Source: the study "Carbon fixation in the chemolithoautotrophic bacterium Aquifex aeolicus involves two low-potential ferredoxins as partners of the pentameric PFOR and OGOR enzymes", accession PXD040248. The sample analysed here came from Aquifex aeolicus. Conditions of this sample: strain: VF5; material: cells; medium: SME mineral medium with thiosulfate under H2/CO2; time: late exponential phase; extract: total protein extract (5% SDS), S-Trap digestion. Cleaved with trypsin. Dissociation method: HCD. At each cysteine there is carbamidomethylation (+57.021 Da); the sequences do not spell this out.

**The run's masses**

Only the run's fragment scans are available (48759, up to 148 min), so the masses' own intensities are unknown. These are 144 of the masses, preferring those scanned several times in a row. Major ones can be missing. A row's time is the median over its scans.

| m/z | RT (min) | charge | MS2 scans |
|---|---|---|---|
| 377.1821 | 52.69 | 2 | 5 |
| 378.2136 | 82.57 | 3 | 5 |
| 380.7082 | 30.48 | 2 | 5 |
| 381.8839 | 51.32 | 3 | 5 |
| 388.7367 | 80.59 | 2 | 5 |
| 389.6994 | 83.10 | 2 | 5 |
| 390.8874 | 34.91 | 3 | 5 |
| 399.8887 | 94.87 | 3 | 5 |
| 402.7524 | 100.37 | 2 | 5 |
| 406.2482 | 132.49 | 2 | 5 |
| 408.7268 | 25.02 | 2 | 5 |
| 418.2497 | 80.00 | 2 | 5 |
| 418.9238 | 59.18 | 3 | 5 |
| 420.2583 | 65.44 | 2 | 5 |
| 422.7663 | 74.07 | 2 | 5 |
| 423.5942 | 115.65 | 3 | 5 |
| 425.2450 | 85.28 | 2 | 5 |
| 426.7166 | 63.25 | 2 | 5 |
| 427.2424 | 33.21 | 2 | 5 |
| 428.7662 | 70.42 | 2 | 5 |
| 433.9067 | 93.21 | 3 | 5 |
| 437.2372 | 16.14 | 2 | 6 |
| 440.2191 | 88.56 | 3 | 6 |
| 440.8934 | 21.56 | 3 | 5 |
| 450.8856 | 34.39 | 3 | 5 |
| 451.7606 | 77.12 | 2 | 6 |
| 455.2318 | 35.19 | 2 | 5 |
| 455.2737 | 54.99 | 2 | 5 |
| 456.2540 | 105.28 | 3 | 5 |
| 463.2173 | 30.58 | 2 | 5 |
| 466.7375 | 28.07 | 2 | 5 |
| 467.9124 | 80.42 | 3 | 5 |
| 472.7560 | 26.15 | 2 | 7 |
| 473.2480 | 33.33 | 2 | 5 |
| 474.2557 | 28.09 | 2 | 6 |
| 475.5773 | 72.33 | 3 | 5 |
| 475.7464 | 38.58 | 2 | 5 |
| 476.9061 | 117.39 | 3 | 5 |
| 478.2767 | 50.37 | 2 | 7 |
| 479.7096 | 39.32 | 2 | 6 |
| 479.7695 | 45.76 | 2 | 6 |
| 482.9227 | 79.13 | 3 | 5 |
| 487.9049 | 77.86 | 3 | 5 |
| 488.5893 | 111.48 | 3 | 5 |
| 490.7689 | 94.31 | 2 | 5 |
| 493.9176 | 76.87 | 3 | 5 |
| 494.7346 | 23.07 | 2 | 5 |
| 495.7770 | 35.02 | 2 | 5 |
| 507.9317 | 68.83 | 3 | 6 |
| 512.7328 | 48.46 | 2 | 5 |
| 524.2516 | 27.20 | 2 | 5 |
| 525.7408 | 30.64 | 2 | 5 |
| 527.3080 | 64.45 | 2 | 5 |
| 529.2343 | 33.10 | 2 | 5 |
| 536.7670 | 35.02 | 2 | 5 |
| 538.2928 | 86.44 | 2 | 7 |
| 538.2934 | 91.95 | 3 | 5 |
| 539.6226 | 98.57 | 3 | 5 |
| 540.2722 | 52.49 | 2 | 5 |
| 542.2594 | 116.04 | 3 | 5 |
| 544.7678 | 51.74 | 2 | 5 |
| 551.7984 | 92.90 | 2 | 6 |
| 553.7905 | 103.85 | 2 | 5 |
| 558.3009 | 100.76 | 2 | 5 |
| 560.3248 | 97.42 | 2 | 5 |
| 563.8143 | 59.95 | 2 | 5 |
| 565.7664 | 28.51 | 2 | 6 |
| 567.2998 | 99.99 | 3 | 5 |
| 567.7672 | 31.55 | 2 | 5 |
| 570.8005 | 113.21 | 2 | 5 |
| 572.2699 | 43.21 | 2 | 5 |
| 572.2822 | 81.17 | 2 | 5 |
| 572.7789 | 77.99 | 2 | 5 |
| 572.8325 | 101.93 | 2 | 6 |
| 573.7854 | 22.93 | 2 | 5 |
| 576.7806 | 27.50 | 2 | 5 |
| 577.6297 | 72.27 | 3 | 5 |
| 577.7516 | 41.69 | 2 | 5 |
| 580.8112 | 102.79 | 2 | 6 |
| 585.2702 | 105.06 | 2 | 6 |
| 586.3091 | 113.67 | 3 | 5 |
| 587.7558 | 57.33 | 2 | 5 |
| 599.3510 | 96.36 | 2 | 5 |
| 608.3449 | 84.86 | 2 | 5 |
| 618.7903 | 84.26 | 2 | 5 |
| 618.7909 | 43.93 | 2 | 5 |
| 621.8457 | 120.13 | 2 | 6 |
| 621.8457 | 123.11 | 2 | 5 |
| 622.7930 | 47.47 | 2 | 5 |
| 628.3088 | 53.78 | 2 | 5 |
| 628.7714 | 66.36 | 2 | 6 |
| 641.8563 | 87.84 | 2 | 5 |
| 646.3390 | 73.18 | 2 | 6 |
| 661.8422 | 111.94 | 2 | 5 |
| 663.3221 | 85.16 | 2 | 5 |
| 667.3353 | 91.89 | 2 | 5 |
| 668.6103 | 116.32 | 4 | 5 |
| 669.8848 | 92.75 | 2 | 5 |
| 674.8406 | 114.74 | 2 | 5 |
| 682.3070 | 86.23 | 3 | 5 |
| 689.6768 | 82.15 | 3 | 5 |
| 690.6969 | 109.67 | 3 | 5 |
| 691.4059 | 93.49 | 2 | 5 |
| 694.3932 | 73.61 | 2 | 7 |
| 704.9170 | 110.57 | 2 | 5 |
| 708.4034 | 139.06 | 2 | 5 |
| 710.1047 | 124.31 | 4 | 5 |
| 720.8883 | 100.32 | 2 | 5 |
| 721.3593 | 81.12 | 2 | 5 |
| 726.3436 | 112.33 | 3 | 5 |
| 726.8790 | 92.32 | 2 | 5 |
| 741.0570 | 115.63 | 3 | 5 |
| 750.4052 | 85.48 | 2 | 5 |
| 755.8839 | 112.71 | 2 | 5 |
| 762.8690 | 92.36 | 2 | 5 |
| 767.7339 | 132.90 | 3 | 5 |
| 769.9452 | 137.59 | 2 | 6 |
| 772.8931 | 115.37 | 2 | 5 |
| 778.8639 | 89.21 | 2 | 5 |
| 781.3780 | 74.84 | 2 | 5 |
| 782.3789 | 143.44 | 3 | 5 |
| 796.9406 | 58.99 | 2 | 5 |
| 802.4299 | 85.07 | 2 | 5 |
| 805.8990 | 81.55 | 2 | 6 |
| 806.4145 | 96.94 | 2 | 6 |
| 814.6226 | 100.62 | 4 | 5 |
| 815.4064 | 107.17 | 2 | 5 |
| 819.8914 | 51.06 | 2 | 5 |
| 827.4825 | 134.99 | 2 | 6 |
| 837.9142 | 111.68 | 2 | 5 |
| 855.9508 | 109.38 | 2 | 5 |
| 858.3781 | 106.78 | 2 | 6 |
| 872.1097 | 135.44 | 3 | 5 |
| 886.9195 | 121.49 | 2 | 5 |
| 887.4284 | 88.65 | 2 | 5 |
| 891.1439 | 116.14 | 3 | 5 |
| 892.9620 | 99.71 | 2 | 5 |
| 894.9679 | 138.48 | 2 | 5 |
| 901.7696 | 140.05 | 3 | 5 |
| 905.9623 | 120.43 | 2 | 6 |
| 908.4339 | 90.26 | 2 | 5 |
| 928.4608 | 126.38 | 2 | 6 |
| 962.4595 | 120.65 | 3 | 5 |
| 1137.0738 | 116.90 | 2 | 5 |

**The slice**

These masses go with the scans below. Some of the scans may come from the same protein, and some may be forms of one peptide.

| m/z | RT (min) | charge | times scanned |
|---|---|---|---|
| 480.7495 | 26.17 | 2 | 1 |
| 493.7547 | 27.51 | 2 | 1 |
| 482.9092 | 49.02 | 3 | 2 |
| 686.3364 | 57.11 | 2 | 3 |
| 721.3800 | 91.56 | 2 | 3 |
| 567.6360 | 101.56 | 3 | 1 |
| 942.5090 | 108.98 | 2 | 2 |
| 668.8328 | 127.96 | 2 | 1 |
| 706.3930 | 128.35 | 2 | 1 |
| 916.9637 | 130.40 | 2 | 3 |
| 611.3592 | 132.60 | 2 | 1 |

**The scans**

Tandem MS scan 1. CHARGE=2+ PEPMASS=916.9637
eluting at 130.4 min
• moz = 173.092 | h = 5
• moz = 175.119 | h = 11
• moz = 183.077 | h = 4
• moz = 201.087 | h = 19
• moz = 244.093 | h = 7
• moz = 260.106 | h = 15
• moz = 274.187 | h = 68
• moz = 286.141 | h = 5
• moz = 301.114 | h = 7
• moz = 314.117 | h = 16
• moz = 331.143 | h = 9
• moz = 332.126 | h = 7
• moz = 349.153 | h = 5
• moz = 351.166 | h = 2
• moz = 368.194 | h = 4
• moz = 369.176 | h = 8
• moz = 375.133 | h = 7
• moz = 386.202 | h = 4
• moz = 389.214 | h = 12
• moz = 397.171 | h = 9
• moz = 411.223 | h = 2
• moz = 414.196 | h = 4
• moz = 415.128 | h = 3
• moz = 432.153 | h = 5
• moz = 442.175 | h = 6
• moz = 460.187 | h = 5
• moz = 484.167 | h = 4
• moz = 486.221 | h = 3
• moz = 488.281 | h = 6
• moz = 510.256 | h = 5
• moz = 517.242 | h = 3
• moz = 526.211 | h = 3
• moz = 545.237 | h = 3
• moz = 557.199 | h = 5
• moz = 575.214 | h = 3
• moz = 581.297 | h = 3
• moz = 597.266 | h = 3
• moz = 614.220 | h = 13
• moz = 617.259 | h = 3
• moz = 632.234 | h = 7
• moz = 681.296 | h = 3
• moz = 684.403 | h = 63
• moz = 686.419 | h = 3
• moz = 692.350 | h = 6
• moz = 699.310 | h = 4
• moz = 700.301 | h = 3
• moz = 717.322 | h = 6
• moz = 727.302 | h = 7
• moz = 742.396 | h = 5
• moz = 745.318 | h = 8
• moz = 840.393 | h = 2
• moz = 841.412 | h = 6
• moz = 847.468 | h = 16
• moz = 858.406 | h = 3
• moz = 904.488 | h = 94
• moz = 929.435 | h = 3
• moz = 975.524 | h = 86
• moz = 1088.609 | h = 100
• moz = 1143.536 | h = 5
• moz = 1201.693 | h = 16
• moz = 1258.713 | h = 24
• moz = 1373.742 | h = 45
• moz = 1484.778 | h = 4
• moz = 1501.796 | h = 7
Leading candidate: unassigned

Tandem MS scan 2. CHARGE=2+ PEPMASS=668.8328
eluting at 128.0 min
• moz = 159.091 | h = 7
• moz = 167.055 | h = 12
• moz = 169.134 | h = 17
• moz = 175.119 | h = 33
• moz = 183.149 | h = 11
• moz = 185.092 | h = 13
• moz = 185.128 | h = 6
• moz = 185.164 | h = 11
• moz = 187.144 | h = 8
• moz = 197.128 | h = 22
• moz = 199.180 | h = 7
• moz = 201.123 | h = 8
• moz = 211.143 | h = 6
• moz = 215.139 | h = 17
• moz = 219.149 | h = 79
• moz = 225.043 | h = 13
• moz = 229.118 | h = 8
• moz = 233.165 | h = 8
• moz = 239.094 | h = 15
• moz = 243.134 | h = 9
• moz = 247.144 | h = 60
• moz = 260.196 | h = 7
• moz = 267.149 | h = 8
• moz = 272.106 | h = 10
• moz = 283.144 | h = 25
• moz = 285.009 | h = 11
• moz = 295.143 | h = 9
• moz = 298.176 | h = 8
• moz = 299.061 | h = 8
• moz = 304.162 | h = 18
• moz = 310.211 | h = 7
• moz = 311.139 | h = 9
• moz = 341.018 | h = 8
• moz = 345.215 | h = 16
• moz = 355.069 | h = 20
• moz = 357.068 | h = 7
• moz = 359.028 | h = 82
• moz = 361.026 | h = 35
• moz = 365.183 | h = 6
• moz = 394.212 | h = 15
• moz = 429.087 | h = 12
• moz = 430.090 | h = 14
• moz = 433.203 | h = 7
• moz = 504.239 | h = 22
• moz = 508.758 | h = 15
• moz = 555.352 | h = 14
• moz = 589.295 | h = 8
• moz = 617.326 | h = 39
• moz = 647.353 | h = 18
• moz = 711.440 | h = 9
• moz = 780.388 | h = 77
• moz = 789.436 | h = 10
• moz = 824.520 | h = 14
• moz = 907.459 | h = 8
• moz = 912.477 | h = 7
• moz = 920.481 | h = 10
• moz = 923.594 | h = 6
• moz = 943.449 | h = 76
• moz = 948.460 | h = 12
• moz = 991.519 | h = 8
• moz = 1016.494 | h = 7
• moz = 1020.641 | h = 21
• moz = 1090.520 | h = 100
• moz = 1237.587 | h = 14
Leading candidate: VFFYYLAEER - almost certain
Annotation: y1 +R (175.119), y2 +E (304.162), y3 +E (433.203), y4 +A (504.239), y5 +L (617.326), y6 +Y (780.388), y7 +Y (943.449), y8 +F (1090.520), y9 +F (1237.587), b2 +VF (247.144), b3 +F (394.212), a2 (219.149), internal LA (185.128), internal FF-CO (267.149), internal FY-CO (283.144), internal FF (295.143), internal FY (311.139)

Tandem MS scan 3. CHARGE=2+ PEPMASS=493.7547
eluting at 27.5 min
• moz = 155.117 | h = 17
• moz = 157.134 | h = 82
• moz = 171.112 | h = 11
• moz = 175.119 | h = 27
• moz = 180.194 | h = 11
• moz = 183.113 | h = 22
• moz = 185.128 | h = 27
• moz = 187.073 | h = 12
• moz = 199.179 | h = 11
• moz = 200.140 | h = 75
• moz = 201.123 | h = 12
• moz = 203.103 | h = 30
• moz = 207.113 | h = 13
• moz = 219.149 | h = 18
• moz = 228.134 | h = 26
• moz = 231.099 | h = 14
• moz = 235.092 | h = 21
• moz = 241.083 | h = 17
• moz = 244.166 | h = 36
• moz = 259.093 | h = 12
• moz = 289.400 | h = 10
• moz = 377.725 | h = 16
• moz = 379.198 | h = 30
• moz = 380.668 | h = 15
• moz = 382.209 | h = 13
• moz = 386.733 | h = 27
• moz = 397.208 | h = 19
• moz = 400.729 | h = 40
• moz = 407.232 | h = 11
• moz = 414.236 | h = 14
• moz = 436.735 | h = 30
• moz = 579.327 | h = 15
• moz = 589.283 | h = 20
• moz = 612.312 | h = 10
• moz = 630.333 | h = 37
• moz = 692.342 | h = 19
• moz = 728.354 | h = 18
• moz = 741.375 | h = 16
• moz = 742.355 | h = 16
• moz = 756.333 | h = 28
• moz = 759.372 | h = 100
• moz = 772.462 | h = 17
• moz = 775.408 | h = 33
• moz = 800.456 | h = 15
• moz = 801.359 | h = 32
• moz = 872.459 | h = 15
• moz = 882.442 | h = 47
Leading candidate: NLENNINR - more likely than not
Annotation: y1 +R (175.119), y5 (630.333), y6 +E (759.372), y7 +L (872.459), y7²⁺ (436.735), b2 +NL (228.134), y6-NH3 (742.355), a2 (200.140)

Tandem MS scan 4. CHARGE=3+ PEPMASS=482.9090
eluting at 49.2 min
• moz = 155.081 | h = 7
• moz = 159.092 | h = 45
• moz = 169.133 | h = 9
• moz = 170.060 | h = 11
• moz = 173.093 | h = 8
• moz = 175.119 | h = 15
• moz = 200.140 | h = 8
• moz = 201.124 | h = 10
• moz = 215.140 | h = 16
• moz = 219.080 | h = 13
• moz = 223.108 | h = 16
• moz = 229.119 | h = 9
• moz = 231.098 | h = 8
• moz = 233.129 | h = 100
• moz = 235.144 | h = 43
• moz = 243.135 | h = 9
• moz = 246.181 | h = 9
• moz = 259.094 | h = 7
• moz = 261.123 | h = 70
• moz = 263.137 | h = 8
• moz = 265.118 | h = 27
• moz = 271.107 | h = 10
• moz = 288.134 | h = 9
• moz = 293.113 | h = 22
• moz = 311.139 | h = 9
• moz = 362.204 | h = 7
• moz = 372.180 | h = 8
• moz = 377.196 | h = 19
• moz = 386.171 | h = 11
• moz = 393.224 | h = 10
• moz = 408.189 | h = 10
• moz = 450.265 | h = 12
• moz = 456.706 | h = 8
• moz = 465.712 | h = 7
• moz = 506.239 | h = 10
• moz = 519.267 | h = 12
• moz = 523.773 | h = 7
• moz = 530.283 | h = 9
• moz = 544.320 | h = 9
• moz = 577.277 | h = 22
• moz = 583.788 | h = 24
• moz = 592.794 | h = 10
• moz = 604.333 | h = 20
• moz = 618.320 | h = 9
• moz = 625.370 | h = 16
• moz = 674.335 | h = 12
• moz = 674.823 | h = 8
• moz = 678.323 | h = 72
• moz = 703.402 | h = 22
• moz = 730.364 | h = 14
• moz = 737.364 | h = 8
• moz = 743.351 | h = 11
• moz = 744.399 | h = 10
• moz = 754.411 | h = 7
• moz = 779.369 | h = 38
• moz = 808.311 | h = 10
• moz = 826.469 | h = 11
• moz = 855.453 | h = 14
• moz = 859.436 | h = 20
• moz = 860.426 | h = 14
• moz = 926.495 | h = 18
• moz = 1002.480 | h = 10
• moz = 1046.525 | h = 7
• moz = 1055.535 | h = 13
Leading candidate: VYEEATEHEIVK - almost certain
Annotation: y2 +VK (246.181), y5 +HEI (625.370), y6 +E (754.411), y7 +T (855.453), y8 +A (926.495), y9 +E (1055.535), y10²⁺ +E (592.794), y11²⁺ +Y (674.335), b2 +VY (263.137), y9-H2O²⁺ (519.267), y10-H2O²⁺ (583.788), a2 (235.144)
Probable co-eluting peptide: AM(ox)VESNAAEHFAR/3 at m/z 483.56, with y1 (175.119), b2 (219.080), y3 (393.224), y4 (530.283), y6 (730.364), y9 (1002.480)

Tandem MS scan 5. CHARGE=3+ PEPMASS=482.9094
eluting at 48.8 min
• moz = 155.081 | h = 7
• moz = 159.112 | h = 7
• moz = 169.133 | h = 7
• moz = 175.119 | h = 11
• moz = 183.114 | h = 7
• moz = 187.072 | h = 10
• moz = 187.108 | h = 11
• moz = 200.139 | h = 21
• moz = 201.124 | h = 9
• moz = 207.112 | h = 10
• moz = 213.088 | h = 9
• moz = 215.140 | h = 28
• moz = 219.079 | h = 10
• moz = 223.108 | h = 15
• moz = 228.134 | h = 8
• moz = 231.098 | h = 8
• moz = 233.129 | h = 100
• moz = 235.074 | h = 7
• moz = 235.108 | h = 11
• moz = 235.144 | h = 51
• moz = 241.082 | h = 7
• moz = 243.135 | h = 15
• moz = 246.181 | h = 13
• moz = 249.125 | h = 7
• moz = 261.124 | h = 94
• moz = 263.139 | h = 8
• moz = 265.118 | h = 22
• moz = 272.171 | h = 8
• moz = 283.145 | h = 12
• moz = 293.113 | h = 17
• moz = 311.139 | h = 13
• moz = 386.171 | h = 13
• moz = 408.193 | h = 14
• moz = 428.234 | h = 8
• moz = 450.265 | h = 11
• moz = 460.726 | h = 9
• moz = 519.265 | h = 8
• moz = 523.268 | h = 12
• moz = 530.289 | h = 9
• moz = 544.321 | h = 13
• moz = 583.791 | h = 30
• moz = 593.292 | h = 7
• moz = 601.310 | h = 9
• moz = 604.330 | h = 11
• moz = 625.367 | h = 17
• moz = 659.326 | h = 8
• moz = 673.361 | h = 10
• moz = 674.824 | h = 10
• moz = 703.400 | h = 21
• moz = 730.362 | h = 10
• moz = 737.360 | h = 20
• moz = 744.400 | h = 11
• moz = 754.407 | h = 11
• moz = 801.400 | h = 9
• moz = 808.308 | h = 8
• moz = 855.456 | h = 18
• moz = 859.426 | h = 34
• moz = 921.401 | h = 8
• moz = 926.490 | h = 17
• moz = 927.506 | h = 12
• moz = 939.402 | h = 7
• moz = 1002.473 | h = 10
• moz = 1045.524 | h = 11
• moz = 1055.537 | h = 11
The same precursor as scan 4 and at about the same time. The peaks in common include scan 4's b2, y2, y5, y6, y7, y8 and y9.
Leading candidate: VYEEATEHEIVK - almost certain
Annotation: y2 +VK (246.181), y5 +HEI (625.367), y6 +E (754.407), y7 +T (855.456), y7²⁺ (428.234), y8 +A (926.490), y9 +E (1055.537), b2 +VY (263.139), y9-H2O²⁺ (519.265), y10-H2O²⁺ (583.791), a2 (235.144)
Probable co-eluting peptide: IEGVSVDAESGKPR/3 at m/z 481.92, with y1 (175.119), b2 (243.135), y2 (272.171), y5 (544.321), y6 (673.361), y7 (744.400), y8 (859.426), y10 (1045.524)

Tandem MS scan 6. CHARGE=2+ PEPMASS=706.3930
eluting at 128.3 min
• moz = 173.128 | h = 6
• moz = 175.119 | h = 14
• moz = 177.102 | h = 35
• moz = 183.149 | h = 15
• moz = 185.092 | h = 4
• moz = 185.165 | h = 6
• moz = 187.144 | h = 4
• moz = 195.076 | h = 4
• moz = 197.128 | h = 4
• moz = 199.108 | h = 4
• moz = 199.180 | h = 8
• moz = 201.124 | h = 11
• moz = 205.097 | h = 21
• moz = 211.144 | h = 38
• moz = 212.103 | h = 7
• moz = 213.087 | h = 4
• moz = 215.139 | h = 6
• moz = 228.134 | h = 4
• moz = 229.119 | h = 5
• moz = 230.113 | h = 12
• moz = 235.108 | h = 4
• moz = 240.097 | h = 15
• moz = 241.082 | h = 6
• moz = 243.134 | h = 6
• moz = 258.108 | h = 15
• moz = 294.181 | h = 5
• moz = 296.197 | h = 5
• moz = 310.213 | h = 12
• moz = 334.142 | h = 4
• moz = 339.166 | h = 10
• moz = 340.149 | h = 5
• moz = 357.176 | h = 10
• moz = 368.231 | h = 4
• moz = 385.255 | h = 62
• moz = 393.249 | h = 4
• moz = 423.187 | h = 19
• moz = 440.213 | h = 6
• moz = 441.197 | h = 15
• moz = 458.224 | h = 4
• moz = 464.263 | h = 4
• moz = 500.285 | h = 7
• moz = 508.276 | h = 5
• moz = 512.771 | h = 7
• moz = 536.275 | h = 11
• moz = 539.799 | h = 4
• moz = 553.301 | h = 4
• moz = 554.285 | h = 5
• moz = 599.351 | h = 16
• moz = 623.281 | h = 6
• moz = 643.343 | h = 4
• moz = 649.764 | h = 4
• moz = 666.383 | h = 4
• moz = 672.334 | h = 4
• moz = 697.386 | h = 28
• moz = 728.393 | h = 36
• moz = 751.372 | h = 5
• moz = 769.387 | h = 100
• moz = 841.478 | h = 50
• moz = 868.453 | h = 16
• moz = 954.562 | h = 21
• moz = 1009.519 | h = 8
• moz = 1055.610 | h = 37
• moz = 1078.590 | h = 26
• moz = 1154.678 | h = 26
Leading candidate: QEVTLLEVDPLR - almost certain
Annotation: y1 +R (175.119), y3 +PL (385.255), y4 +D (500.285), y5 +V (599.351), y6 +E (728.393), y7 +L (841.478), y8 +L (954.562), y9 +T (1055.610), y10 +V (1154.678), b2 +QE (258.108), b3 +V (357.176), b4 +T (458.224), y3-NH3 (368.231), b2-H2O (240.097), b2-NH3 (241.082), b3-H2O (339.166), b3-NH3 (340.149), b4-H2O (440.213), b4-NH3 (441.197), b5-H2O (553.301), b5-NH3 (554.285), b6-H2O (666.383), b9-H2O (1009.519), a2 (230.113), precursor-H2O²⁺ (697.386), internal VT-CO (173.128), internal PL-CO (183.149), internal DP-CO (185.092), internal TL-CO (187.144), internal TL-H2O (197.128), internal VT (201.124), internal PL (211.144), internal DP (213.087), internal TL (215.139), internal EV (229.119), internal LE (243.134)
Probable co-eluting peptide: GFEPLVPGFSYAK/2 at m/z 706.37, with b2 (205.097), b3 (334.142), b6 (643.343), y6 (672.334), y7 (769.387), y8 (868.453), y10 (1078.590)

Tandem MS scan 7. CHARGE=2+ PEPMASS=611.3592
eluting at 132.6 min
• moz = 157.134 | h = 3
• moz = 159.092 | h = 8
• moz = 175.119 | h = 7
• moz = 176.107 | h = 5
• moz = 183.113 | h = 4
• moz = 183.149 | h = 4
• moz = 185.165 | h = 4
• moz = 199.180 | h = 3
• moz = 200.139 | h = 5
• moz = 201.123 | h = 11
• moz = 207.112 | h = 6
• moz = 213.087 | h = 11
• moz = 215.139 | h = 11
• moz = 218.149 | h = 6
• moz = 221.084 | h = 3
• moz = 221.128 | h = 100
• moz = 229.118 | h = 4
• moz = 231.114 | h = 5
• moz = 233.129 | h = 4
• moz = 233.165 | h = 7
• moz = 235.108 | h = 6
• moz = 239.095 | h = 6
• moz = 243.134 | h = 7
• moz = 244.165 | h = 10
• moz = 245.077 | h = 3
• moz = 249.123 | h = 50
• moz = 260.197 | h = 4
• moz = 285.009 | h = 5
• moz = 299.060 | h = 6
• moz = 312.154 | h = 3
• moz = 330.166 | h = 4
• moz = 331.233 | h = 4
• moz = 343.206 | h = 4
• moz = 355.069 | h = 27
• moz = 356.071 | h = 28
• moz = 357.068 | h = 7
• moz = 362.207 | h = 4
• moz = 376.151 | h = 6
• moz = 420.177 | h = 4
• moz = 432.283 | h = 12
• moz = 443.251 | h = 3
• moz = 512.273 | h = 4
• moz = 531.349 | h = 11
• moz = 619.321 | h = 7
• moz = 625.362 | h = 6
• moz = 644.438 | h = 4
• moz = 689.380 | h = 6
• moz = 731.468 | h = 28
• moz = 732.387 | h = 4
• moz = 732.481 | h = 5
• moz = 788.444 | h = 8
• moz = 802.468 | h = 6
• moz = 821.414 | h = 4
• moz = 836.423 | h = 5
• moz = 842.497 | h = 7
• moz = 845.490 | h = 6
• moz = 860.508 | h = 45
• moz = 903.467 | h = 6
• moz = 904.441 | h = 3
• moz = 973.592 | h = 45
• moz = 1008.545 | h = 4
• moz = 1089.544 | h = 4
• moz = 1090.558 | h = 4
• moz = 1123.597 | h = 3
Leading candidate: TFIESIVTLAK - almost certain
Annotation: y2 +AK (218.149), y3 +L (331.233), y4 +T (432.283), y5 +V (531.349), y6 +I (644.438), y7 +S (731.468), y8 +E (860.508), y9 +I (973.592), b2 +TF (249.123), b3 +I (362.207), y2-H2O (200.139), y2-NH3 (201.123), y8-H2O (842.497), b2-H2O (231.114), a2 (221.128), internal TL (215.139), internal IE (243.134), internal IES-H2O (312.154), internal IES (330.166), internal IESI (443.251)

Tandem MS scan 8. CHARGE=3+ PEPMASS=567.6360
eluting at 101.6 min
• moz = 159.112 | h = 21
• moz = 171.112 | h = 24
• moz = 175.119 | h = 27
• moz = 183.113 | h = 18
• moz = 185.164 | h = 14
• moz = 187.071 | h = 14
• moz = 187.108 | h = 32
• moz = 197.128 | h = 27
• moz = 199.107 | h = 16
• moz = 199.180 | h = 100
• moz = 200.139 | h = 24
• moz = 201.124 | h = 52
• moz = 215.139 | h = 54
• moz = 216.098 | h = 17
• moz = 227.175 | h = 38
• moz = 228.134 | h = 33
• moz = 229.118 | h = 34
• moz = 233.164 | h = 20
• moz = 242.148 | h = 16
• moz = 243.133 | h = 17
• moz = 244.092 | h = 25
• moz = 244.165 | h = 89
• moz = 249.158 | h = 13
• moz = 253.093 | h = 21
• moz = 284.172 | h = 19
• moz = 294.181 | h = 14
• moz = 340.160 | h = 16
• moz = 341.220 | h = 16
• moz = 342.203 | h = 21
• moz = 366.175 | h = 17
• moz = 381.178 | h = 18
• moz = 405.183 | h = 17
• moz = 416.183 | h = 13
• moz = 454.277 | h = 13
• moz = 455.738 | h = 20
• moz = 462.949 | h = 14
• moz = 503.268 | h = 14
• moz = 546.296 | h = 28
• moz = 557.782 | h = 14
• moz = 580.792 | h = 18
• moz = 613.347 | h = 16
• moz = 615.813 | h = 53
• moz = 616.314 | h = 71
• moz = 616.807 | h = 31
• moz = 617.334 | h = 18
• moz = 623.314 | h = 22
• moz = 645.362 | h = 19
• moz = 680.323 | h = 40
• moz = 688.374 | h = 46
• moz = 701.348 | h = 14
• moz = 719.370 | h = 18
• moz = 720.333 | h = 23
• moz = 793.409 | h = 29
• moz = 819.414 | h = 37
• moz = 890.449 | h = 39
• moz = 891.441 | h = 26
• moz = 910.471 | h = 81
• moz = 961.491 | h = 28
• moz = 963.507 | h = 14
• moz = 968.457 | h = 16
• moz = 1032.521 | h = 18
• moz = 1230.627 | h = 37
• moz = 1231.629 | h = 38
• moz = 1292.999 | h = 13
Leading candidate: ILNEPTAAAMAYGLHK picked at isotope +1 - highly likely
Annotation: y2 +HK (284.172), y4 +GL (454.277), y5 +Y (617.334), y6 +A (688.374), y7 +M (819.414), y8 +A (890.449), y9 +A (961.491), y10 +A (1032.521), y12 +PT (1230.627), y12²⁺ (615.813), b2 +IL (227.175), b3 +N (341.220), b8-NH3 (793.409), a2 (199.180), y12²⁺+i (616.314), y12+i (1231.629)

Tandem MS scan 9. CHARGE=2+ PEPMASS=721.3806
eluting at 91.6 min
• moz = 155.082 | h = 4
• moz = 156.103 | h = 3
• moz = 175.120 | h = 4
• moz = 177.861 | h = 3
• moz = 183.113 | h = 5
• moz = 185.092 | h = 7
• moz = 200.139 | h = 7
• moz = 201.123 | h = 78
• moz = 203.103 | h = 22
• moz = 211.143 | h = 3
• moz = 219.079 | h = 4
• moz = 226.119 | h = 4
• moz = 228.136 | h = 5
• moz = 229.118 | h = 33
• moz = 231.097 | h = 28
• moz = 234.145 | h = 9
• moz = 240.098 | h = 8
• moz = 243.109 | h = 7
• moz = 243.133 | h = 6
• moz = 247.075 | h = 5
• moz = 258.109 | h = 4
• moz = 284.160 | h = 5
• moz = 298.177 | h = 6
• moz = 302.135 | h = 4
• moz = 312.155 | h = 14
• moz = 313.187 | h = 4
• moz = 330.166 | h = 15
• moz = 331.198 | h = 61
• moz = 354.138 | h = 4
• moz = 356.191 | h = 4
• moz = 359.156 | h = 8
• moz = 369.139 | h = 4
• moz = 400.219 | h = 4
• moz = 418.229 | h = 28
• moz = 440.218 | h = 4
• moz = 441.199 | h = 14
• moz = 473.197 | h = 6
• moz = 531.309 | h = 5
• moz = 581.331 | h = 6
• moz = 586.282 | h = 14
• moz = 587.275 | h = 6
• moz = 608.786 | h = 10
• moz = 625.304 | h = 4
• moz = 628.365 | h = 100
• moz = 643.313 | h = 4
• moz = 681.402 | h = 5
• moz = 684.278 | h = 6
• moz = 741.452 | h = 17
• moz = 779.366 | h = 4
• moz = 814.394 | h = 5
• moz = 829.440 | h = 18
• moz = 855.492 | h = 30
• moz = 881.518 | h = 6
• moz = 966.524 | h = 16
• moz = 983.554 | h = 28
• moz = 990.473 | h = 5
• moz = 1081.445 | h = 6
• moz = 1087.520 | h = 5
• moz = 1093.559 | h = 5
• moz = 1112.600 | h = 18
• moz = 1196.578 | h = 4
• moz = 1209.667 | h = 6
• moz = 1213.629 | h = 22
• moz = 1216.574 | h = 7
Leading candidate: DITEQNLPLSPSK - almost certain
Annotation: y2 +SK (234.145), y3 +P (331.198), y4 +S (418.229), y5 +L (531.309), y6 +P (628.365), y7 +L (741.452), y8 +N (855.492), y9 +Q (983.554), y10 +E (1112.600), b2 +DI (229.118), b3 +T (330.166), b7 (814.394), y3-H2O (313.187), y4-H2O (400.219), y9-NH3 (966.524), b3-H2O (312.155), b4-H2O (441.199), b6-NH3 (684.278), b10-H2O (1093.559), a2 (201.123), internal SP (185.092), internal NL-CO (200.139), internal TE-CO (203.103), internal LP (211.143), internal NL (228.136), internal TE (231.097), internal EQ-H2O (240.098), internal QN (243.109), internal EQ (258.109), internal PLS (298.177), internal QNL (356.191), internal TEQ (359.156), internal TEQN (473.197)

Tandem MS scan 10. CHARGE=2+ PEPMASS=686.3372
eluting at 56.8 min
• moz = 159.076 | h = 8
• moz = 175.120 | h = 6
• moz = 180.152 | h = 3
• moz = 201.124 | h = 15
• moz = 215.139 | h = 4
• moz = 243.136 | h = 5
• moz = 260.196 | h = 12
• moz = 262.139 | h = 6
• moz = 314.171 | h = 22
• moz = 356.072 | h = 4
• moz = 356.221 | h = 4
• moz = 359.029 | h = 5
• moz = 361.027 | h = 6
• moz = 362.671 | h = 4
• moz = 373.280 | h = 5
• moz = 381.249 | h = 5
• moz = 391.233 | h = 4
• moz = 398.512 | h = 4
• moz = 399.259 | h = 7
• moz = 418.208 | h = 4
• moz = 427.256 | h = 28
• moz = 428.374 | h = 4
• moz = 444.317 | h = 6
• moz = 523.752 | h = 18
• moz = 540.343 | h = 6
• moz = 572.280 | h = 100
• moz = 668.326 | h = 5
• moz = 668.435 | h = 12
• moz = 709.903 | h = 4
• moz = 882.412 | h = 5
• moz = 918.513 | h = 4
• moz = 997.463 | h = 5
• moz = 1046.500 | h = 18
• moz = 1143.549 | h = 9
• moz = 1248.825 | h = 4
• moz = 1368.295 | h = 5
Leading candidate: unassigned

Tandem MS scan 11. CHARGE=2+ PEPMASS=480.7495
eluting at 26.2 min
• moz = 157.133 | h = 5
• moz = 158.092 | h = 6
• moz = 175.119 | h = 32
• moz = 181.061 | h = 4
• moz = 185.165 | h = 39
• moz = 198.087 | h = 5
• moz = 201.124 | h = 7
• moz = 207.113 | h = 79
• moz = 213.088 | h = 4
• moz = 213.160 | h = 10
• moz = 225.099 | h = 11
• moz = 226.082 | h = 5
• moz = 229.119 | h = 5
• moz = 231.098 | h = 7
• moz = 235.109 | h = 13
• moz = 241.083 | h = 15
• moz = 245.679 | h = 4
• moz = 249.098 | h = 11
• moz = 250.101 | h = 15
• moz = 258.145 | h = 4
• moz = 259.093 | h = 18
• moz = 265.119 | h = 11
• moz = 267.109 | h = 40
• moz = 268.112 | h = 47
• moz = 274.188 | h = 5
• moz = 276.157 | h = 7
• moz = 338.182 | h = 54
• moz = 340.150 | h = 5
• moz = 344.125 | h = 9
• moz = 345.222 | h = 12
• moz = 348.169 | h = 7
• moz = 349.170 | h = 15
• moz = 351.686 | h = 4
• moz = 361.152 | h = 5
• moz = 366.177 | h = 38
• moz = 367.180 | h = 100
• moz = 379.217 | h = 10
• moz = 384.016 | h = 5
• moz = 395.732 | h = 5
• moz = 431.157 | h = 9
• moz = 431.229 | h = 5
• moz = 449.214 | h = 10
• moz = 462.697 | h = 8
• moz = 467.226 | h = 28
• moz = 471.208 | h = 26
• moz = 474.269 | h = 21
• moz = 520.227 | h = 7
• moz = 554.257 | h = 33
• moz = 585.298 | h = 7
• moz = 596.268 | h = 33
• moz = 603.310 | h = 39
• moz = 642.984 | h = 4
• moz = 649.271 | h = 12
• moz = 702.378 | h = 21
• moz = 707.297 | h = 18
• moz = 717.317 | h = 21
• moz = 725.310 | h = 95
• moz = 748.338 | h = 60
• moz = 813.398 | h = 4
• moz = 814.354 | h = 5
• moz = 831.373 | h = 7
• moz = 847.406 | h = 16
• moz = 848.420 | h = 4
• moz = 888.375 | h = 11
Leading candidate: IVVEDEEK - highly likely
Annotation: y2 +EK (276.157), y4 +DE (520.227), y5 +E (649.271), y6 +V (748.338), y7 +V (847.406), b2 +IV (213.160), y2-H2O (258.145), a2 (185.165)
Probable co-eluting peptide: AYEEEYR/2 at m/z 480.21, with y1 (175.119), b2 (235.109), y2 (338.182), y3 (467.226), y4 (596.268), y5 (725.310), y6 (888.375)

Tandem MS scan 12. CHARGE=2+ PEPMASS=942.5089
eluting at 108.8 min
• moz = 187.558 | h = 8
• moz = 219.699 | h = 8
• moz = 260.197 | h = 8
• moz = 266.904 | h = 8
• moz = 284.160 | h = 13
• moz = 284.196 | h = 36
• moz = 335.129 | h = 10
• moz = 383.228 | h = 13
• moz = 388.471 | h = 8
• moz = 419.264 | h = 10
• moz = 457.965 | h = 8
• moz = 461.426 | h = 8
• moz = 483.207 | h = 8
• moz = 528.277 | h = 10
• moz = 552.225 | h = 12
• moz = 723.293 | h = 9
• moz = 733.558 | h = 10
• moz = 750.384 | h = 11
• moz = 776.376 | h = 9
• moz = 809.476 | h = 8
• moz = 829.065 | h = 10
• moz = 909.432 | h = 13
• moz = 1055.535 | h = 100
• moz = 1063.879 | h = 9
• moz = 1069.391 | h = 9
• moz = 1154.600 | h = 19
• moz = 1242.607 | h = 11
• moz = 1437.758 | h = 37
Leading candidate: not identified

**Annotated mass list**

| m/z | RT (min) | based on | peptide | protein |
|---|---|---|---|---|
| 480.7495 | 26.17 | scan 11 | IVVEDEEK | PSP1 C-terminal domain-containing protein (O67487) |
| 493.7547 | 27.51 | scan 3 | NLENNINR (uncertain) | Uncharacterized protein (O66691), if the peptide is right |
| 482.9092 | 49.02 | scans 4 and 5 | VYEEATEHEIVK | PSP1 C-terminal domain-containing protein (O67487) |
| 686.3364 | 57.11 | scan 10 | unknown | - |
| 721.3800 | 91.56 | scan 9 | DITEQNLPLSPSK | PSP1 C-terminal domain-containing protein (O67487) |
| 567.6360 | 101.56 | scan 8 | ILNEPTAAAMAYGLHK picked at isotope +1 | dnaK |
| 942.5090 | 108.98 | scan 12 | unknown | - |
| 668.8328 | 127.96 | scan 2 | VFFYYLAEER | PSP1 C-terminal domain-containing protein (O67487) |
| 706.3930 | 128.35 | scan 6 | QEVTLLEVDPLR | PSP1 C-terminal domain-containing protein (O67487) |
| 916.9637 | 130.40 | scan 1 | unknown | - |
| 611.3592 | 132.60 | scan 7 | TFIESIVTLAK | Uncharacterized protein (O66691) |

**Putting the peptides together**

- Scans 2, 4, 5, 6, 9 and 11: 5 peptides of PSP1 C-terminal domain-containing protein (aq_1527, O67487). These scans cover residues 30-37, 111-120, 178-190, 227-238 and 281-292 of its 296 residues.